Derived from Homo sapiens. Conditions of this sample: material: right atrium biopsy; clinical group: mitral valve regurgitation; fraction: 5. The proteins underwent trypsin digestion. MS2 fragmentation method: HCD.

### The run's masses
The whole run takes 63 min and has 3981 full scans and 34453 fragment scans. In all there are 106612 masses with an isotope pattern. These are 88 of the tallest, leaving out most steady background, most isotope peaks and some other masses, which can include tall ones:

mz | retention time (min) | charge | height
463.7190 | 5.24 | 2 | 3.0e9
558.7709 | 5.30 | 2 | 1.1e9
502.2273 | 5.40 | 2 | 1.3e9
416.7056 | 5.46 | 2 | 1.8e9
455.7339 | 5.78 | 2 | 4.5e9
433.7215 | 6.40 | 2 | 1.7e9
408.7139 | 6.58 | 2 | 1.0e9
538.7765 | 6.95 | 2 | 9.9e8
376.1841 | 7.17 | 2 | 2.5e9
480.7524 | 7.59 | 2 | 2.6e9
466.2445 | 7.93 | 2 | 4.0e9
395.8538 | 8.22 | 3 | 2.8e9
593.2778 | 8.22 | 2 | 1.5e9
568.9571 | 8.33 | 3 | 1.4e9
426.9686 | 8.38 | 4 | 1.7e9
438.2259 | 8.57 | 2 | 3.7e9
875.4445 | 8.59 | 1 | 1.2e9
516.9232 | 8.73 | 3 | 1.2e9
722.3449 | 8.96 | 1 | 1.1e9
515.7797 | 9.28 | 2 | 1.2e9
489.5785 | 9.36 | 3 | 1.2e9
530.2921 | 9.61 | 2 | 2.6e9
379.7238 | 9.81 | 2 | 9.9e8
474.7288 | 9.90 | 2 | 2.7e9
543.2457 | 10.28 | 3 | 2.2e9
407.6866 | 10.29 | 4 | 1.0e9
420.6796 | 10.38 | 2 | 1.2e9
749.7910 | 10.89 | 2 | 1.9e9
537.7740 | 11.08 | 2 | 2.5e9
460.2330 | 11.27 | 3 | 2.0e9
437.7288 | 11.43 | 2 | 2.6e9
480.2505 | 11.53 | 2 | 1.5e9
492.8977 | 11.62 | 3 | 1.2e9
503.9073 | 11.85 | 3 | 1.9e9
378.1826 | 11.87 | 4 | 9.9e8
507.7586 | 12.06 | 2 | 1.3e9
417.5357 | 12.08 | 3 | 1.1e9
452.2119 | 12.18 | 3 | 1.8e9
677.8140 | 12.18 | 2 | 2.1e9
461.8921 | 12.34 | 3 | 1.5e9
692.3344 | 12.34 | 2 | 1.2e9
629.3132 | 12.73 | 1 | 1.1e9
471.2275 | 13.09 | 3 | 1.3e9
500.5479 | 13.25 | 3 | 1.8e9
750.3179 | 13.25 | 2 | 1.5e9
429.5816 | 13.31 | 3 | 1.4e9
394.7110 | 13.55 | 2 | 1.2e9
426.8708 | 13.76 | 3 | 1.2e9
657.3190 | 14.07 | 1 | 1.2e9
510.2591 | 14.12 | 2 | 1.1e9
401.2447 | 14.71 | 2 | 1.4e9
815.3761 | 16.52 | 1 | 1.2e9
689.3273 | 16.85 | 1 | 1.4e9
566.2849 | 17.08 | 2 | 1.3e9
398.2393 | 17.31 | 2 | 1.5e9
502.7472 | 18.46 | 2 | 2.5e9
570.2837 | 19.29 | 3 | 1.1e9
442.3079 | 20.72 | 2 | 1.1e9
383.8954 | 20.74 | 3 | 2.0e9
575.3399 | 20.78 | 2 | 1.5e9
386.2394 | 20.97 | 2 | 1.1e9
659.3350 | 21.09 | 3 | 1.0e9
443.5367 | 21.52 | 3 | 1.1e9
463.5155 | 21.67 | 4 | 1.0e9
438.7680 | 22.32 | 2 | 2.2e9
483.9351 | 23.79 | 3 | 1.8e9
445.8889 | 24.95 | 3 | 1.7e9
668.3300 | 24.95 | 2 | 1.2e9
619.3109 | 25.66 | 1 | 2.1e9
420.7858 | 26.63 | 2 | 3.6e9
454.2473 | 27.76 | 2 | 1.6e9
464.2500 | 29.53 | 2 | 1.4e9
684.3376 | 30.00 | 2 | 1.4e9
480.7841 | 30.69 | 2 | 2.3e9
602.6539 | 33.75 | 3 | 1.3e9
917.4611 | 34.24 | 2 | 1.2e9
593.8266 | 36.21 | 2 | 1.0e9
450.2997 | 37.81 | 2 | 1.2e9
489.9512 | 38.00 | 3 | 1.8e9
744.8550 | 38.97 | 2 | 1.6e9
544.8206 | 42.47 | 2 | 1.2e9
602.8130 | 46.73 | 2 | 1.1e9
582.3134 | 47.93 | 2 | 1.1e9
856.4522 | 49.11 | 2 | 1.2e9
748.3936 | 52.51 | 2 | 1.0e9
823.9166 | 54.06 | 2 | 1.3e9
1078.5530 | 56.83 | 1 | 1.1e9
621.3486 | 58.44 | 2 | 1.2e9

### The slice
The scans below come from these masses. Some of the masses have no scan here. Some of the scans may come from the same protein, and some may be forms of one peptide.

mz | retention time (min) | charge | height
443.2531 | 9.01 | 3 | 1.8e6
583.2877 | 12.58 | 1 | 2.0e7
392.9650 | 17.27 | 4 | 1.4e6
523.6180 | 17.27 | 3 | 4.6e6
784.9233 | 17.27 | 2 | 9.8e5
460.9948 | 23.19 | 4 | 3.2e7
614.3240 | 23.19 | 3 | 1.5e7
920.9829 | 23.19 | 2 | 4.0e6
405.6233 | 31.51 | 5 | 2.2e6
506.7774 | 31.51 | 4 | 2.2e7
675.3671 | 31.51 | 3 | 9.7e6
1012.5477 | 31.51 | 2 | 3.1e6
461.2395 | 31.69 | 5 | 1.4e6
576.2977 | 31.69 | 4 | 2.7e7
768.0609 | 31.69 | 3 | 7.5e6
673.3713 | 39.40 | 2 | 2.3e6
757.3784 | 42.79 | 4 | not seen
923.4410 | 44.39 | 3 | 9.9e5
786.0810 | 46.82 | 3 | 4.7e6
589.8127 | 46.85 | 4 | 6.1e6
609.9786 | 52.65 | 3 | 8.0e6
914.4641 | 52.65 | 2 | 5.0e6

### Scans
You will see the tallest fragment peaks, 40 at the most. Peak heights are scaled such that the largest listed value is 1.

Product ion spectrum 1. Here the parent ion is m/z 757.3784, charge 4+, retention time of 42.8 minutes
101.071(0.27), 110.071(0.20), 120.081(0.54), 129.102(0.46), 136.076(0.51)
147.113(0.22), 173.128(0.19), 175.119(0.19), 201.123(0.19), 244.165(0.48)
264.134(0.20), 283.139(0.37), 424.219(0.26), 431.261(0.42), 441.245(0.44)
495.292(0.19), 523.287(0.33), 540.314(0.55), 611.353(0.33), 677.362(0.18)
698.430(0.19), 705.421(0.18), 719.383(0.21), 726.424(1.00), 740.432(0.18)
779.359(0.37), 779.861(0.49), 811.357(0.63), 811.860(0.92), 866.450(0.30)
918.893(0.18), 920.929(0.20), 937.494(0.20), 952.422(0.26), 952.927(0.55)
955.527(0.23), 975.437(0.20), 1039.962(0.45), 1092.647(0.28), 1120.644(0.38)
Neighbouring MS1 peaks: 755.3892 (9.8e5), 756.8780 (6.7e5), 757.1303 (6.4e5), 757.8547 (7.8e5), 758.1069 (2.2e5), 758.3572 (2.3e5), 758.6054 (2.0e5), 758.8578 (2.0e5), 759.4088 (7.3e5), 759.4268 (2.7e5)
Assignment: VRLQTQPPSLPGQPPM[+15.9949]YSGTFDC[+57.0215]FRK at M+3 - weak
Protein: Mitochondrial carnitine/acylcarnitine carrier protein (SLC25A20, O43772), if the peptide is right
Peaks accounted for: b6 = 726.424, y13(2+) isotope = 811.860, y13(2+) = 811.357, y16(2+) isotope = 952.927, b2-17(2+) = 120.081, imm(Y) = 136.076, y13-64(2+) isotope = 779.861, y1-18 = 129.102, b10 = 1120.644, internal PGQ = 283.139, y13-64(2+) = 779.359, a10 = 1092.647, imm(Q) = 101.071, y16(2+) = 952.422, internal TQPP = 424.219, y1 = 147.113, a6 = 698.430

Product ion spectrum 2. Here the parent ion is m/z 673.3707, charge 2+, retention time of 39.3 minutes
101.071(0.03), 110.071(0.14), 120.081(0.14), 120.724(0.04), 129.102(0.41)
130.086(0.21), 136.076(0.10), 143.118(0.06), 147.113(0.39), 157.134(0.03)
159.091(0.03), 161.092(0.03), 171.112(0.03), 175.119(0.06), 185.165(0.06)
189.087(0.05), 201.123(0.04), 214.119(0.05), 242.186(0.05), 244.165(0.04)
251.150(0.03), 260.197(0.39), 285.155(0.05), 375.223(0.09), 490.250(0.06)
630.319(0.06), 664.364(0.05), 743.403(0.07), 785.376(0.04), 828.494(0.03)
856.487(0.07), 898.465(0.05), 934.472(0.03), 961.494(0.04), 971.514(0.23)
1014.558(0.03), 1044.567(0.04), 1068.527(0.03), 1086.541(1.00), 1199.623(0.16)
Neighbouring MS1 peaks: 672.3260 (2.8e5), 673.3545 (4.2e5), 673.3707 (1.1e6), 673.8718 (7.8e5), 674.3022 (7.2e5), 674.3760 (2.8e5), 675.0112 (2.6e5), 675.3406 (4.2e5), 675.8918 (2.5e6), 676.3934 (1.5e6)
Assignment: STIGRDLIDDLK - very strong
Protein: Annexin A4 (ANXA4, P09525)
Peaks accounted for: b10 = 1086.541, y1-18 = 129.102, y2 = 260.197, y1 = 147.113, b9 = 971.514, y1-17 = 130.086, b11 = 1199.623, y3 = 375.223, b8 = 856.487, b7 = 743.403, b6 = 630.319, y4 = 490.250, internal IG-28 = 143.118, y2-18 = 242.186, p-18(2+) = 664.364, b2 = 189.087, y9 = 1044.567, a8 = 828.494, b10-18 = 1068.527, a2 = 161.092, internal IG = 171.112

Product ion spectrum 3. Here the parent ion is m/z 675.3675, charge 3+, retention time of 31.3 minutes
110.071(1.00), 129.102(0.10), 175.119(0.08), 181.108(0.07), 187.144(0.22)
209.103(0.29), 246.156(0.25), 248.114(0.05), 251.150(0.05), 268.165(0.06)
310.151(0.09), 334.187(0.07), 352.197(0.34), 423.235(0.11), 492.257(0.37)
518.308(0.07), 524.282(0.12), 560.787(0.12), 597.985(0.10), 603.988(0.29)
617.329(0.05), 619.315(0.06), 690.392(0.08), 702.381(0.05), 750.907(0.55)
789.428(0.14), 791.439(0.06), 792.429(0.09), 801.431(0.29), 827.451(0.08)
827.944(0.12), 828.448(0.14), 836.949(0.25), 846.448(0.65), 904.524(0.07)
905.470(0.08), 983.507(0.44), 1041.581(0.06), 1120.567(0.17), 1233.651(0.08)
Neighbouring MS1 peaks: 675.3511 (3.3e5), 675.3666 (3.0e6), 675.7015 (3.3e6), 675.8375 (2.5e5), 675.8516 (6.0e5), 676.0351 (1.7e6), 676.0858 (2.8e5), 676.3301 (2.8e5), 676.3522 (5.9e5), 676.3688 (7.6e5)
Assignment: TLHATPGILHHGGILMEAR - very strong
Protein: Xin actin-binding repeat-containing protein 1 (XIRP1, Q702N8)
Peaks accounted for: imm(H) = 110.071, y8 = 846.448, y14(2+) = 750.907, y9 = 983.507, y9(2+) = 492.257, b3 = 352.197, y15(2+) = 801.431, internal HA = 209.103, y17(3+) = 603.988, y16(2+) = 836.949, y2 = 246.156, a2 = 187.144, y10 = 1120.567, y16-18(2+) isotope = 828.448, y7 = 789.428, y10(2+) = 560.787, b5 = 524.282, y16-18(2+) = 827.944, b4 = 423.235, internal HAT = 310.151, y15-18(2+) = 792.429, y1 = 175.119, y11 = 1233.651, b3-18 = 334.187, internal PGILH = 518.308, b9 = 904.524, internal HA-28 = 181.108, internal PGI = 268.165, b10 = 1041.581, b8 = 791.439, y13(2+) = 702.381, internal LH = 251.150, y11(2+) = 617.329

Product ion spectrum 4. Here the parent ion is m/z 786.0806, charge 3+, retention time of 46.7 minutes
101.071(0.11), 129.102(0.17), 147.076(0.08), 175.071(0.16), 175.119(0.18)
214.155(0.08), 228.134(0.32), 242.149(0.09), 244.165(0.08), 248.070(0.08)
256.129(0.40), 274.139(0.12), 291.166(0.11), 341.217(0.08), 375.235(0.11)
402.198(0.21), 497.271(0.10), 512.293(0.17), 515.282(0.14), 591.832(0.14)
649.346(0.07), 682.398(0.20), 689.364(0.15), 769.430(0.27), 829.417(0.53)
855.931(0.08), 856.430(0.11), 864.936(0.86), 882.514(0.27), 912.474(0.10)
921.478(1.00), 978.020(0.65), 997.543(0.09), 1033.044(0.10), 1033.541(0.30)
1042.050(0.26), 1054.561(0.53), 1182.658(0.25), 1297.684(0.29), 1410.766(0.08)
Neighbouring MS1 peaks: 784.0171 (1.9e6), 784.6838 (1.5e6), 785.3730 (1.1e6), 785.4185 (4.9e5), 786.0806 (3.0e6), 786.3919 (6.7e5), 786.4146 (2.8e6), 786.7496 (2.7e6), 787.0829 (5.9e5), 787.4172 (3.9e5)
Assignment: SSVQLLASC[+57.0215]IDKGDLSGLHSLR - very strong
Protein: Xin actin-binding repeat-containing protein 1 (XIRP1, Q702N8)
Peaks accounted for: y17(2+) = 921.478, y16(2+) = 864.936, y18(2+) = 978.020, y15(2+) = 829.417, y10 = 1054.561, b3-18 = 256.129, internal VQ = 228.134, y19-17(2+) = 1033.541, y12 = 1297.684, y8 = 882.514, y7 = 769.430, y19(2+) = 1042.050, y11 = 1182.658, b4 = 402.198, y6 = 682.398, y1 = 175.119, y4 = 512.293, b2 = 175.071, y11(2+) = 591.832, b5 = 515.282, b3 = 274.139, imm(Q) = 101.071, y3 = 375.235, y16-17(2+) = 856.430, y19-18(2+) = 1033.044, b5-18 = 497.271, y17-18(2+) = 912.474, internal QL = 242.149, y9 = 997.543, y16-18(2+) = 855.931, internal SC[+57.0215] = 248.070, a2 = 147.076, internal QL-28 = 214.155, y13 = 1410.766, internal VQL = 341.217, y12(2+) = 649.346

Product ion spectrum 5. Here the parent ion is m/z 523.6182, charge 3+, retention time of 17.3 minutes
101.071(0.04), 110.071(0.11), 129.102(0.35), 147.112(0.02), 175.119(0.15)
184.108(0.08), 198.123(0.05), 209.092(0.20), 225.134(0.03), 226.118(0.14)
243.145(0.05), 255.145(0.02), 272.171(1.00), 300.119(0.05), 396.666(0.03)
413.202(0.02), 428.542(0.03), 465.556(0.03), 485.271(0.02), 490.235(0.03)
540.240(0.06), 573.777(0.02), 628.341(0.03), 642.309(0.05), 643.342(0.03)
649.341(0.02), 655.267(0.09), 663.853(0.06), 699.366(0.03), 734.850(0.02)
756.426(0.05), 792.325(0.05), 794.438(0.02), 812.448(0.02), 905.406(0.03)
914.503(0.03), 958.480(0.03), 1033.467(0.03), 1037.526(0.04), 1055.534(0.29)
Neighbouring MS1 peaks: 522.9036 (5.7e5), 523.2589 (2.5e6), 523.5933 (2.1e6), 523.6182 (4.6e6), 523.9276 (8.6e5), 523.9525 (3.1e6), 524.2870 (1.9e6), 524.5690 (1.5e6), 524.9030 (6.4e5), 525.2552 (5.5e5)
Assignment: NKPSDLGTKLQDPR - strong
Protein: Stress-induced-phosphoprotein 1 (STIP1, P31948)
Peaks accounted for: y2 = 272.171, y1 = 175.119, b2-17 = 226.118, y12(2+) = 663.853, b2 = 243.145, internal PSD = 300.119, imm(Q) = 101.071, y8 = 914.503, b2-18 = 225.134, y5 = 628.341, b12(2+) = 649.341, y2-17 = 255.145, internal KLQD = 485.271, internal PSDL = 413.202
Probable second peptide in the scan: VGQHLQLHDSYDR [z=3] - y4 = 540.240, y5 = 655.267, y6 = 792.325, y7 = 905.406, y8 = 1033.467

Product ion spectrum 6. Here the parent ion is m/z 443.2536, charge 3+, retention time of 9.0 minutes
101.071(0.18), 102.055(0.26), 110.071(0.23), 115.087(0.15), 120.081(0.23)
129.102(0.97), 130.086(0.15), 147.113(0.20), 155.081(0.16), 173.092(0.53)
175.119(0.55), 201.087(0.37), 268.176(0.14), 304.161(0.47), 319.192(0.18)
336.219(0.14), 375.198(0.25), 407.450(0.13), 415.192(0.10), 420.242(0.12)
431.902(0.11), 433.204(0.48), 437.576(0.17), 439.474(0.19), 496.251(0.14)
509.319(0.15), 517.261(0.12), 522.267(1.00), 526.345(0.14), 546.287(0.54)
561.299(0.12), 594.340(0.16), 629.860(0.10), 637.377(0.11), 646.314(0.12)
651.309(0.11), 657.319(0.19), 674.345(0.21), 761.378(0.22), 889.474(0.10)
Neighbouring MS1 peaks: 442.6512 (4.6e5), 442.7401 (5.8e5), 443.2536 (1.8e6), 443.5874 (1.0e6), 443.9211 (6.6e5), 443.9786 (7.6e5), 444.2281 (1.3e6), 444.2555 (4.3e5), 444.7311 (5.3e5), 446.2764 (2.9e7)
Assignment: KRLQQQLEER - very strong
Protein: Cdc42-interacting protein 4 (TRIP10, Q15642)
Peaks accounted for: y1 = 175.119, y4 = 546.287, y3 = 433.204, y2 = 304.161, imm(E) = 102.055, y5 = 674.345, y5-17 = 657.319, b5-17(2+) = 319.192, imm(Q) = 101.071, p-17(3+) = 437.576, b4-17 = 509.319, b4 = 526.345, b2-17 = 268.176, b5-17 = 637.377, y3-18 = 415.192

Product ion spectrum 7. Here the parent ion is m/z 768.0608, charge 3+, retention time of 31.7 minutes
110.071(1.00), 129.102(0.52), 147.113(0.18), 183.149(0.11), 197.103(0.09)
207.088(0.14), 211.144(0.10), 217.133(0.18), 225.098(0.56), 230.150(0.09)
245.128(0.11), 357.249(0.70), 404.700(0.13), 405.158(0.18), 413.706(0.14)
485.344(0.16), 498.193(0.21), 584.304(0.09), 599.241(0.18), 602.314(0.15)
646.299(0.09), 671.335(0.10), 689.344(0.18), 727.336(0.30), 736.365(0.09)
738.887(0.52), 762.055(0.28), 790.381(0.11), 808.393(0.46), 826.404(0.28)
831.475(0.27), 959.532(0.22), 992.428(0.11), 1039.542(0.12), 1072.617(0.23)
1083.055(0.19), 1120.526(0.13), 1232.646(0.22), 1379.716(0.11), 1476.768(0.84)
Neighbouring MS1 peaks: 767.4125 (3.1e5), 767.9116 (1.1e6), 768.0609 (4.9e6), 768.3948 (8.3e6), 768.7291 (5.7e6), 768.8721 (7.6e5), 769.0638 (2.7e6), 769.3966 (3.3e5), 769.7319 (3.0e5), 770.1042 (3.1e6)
Assignment: HSTGDTKVPFC[+57.0215]LQSC[+57.0215]VKPLK - very strong
Protein: Glutaminase kidney isoform, mitochondrial (GLS, O94925)
Peaks accounted for: imm(H) = 110.071, y12 = 1476.768, y3 = 357.249, b2 = 225.098, y12(2+) = 738.887, y1-18 = 129.102, b8-18 = 808.393, b7 = 727.336, b8 = 826.404, p-18(3+) = 762.055, y7 = 831.475, y9 = 1072.617, y10 = 1232.646, y8 = 959.532, b5 = 498.193, y19(2+) = 1083.055, internal PFC[+57.0215] = 405.158, b6 = 599.241, y1 = 147.113, internal PF-28 = 217.133, y4 = 485.344, b2-18 = 207.088, b8(2+) = 413.706, b8-18(2+) = 404.700, y18(2+) = 1039.542, internal PL-28 = 183.149, y11 = 1379.716, internal PF = 245.128, internal PL = 211.144, internal TK = 230.150, a2 = 197.103, internal PFC[+57.0215]LQ = 646.299

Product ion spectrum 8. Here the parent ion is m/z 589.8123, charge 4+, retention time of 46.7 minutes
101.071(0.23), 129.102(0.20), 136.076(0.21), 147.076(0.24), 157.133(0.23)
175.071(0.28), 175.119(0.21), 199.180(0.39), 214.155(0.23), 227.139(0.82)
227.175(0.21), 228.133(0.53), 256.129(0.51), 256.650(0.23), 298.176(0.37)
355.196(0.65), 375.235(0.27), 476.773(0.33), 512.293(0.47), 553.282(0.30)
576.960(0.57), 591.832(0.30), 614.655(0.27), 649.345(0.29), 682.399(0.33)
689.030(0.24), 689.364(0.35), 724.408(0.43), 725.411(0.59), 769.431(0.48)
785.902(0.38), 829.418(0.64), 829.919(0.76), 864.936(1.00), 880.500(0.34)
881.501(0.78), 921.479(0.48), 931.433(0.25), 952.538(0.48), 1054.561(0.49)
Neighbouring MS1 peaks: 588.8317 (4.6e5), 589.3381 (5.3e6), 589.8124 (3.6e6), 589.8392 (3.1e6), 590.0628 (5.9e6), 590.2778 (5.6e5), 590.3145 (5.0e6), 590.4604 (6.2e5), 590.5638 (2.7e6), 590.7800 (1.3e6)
The same neutral mass as scan 4, at another charge and at about the same time. Shared peaks include that scan's y6, y7, y10, y11(2+), y12(2+), y15(2+), y16(2+) and y17(2+).
Assignment: SSVQLLASC[+57.0215]IDKGDLSGLHSLR - very strong
Protein: Xin actin-binding repeat-containing protein 1 (XIRP1, Q702N8)
Peaks accounted for: y16(2+) = 864.936, y15(2+) isotope = 829.919, y15(2+) = 829.418, y16(3+) = 576.960, internal VQ = 228.133, b3-18 = 256.129, y10 = 1054.561, y17(2+) = 921.479, y7 = 769.431, y4 = 512.293, internal LL-28 = 199.180, y14(2+) = 785.902, y6 = 682.399, y15(3+) = 553.282, y11(2+) = 591.832, y12(2+) = 649.345, b2 = 175.071, y3 = 375.235, y17(3+) = 614.655, a2 = 147.076, imm(Q) = 101.071, y4(2+) = 256.650, y1 = 175.119, internal LL = 227.175

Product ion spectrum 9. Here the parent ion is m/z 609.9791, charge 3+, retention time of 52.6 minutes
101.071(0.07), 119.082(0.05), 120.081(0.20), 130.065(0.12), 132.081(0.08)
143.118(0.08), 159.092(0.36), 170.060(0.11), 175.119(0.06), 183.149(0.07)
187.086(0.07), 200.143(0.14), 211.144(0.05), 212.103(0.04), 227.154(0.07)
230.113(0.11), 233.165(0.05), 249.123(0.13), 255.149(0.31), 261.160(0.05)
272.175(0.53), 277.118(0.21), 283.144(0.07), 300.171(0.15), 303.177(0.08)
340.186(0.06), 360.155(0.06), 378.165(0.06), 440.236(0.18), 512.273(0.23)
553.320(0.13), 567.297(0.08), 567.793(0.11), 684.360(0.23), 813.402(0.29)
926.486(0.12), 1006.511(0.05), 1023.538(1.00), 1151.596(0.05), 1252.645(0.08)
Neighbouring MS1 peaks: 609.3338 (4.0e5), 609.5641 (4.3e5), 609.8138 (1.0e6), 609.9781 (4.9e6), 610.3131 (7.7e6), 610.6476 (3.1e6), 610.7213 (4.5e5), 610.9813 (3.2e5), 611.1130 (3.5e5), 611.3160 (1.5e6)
Assignment: WLFETQPLEMIHQR - very strong
Protein: Xin actin-binding repeat-containing protein 1 (XIRP1, Q702N8)
Peaks accounted for: y8 = 1023.538, a2 = 272.175, imm(W) = 159.092, y6 = 813.402, y8(2+) = 512.273, y5 = 684.360, internal FE = 277.118, imm(F) = 120.081, y3 = 440.236, b2 = 300.171, internal FE-28 = 249.123, y4 = 553.320, y7 = 926.486, y9-17(2+) = 567.793, internal TQ = 230.113, y2 = 303.177, y9-18(2+) = 567.297, y10 = 1252.645, internal PL-28 = 183.149, imm(Q) = 101.071, y1 = 175.119, internal FET = 378.165, internal FET-18 = 360.155, internal PLE = 340.186, y9 = 1151.596, internal LF = 261.160, internal LF-28 = 233.165, y8-17 = 1006.511, internal PL = 211.144, internal TQ-18 = 212.103

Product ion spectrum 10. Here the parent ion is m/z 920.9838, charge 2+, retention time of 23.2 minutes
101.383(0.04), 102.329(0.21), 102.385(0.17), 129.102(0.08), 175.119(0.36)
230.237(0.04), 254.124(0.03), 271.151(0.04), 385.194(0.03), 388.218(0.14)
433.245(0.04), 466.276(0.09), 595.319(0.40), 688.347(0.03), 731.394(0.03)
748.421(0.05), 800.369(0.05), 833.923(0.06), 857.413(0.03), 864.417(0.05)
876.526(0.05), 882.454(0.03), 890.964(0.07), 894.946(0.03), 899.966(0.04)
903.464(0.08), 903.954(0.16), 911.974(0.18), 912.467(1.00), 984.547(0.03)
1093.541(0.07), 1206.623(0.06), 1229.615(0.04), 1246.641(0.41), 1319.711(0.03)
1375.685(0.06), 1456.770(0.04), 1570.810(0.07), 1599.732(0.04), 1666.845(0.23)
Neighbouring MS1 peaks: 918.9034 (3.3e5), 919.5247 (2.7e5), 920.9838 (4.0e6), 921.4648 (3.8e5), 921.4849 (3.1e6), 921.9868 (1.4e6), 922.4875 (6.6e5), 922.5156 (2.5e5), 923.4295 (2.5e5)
Assignment: NRNHLLHVFDEYKR - very strong
Protein: Annexin A4 (ANXA4, P09525)
Peaks accounted for: p-17(2+) = 912.467, b10 = 1246.641, y4 = 595.319, y1 = 175.119, b13 = 1666.845, p-18(2+) = 911.974, y3 = 466.276, y8 = 1093.541, y12 = 1570.810, b11 = 1375.685, b13(2+) = 833.923, y9 = 1206.623, b6 = 748.421, b2 = 271.151, b10-17 = 1229.615, y11 = 1456.770, y10 = 1319.711, b2-17 = 254.124, y6 = 857.413, b6-17 = 731.394, b3 = 385.194, b8 = 984.547, b11(2+) = 688.347

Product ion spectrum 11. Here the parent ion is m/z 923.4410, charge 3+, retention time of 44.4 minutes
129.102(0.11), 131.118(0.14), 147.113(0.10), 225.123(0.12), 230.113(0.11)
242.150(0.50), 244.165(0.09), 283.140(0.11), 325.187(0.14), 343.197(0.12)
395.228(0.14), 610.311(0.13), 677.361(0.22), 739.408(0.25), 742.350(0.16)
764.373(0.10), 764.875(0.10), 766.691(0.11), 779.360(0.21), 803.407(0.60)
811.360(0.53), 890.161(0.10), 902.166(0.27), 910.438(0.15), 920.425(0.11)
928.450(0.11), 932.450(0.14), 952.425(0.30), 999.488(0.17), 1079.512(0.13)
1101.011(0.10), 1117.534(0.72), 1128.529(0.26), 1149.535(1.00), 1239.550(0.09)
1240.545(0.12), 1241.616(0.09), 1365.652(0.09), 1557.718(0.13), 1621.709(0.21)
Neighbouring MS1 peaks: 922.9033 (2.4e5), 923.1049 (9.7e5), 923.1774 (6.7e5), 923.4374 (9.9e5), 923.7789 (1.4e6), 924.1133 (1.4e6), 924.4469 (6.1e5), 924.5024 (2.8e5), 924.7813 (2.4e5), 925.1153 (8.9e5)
Assignment: LQTQPPSLPGQPPM[+15.9949]YSGTFDC[+57.0215]FRK - strong
Protein: Mitochondrial carnitine/acylcarnitine carrier protein (SLC25A20, O43772)
Peaks accounted for: y20(2+) = 1149.535, y20-64(2+) = 1117.534, y13(2+) = 811.360, b2 = 242.150, y16(2+) = 952.425, y13-64(2+) = 779.360, y13 = 1621.709, internal PPSL = 395.228, b3-18 = 325.187, y4 = 610.311, y13-64 = 1557.718, b3 = 343.197, b2-17 = 225.123, internal PGQ = 283.140, y16-64(2+) = 920.425, y1-18 = 129.102, y19(2+) = 1101.011, y1 = 147.113

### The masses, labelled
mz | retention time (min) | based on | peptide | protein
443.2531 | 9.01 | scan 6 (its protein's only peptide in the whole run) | KRLQQQLEER | TRIP10 (rests on one peptide)
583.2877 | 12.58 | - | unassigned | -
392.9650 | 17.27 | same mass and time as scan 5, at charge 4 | NKPSDLGTKLQDPR | STIP1
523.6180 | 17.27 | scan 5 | NKPSDLGTKLQDPR | STIP1
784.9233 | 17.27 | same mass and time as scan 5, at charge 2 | NKPSDLGTKLQDPR | STIP1
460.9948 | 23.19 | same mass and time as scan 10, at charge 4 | NRNHLLHVFDEYKR | ANXA4
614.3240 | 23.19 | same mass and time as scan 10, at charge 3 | NRNHLLHVFDEYKR | ANXA4
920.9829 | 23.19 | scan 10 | NRNHLLHVFDEYKR | ANXA4
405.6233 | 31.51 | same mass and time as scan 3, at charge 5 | TLHATPGILHHGGILMEAR | XIRP1
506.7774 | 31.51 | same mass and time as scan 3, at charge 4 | TLHATPGILHHGGILMEAR | XIRP1
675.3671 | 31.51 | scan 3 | TLHATPGILHHGGILMEAR | XIRP1
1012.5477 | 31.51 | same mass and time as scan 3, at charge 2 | TLHATPGILHHGGILMEAR | XIRP1
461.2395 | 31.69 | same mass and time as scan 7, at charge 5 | HSTGDTKVPFC[+57.0215]LQSC[+57.0215]VKPLK | GLS
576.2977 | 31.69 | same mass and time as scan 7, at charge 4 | HSTGDTKVPFC[+57.0215]LQSC[+57.0215]VKPLK | GLS
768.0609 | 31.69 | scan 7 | HSTGDTKVPFC[+57.0215]LQSC[+57.0215]VKPLK | GLS
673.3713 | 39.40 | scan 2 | STIGRDLIDDLK | ANXA4
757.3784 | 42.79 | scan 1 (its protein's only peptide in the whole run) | VRLQTQPPSLPGQPPM[+15.9949]YSGTFDC[+57.0215]FRK at M+3 (uncertain) | SLC25A20, if the peptide is right (rests on one peptide)
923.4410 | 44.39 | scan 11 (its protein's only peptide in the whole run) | LQTQPPSLPGQPPM[+15.9949]YSGTFDC[+57.0215]FRK | SLC25A20 (rests on one peptide)
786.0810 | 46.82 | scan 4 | SSVQLLASC[+57.0215]IDKGDLSGLHSLR | XIRP1
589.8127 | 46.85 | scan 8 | SSVQLLASC[+57.0215]IDKGDLSGLHSLR | XIRP1
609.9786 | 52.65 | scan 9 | WLFETQPLEMIHQR | XIRP1
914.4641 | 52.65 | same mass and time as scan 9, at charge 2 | WLFETQPLEMIHQR | XIRP1

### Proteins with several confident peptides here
- Scans 2 and 10: 2 peptides of Annexin A4 (ANXA4, P09525). These scans cover residues 58-69 and 201-214 of its 319 residues.
- Scans 3, 4, 8 and 9: 3 peptides of Xin actin-binding repeat-containing protein 1 (XIRP1, Q702N8). These scans cover residues 552-565, 777-795 and 924-945 of its 1843 residues.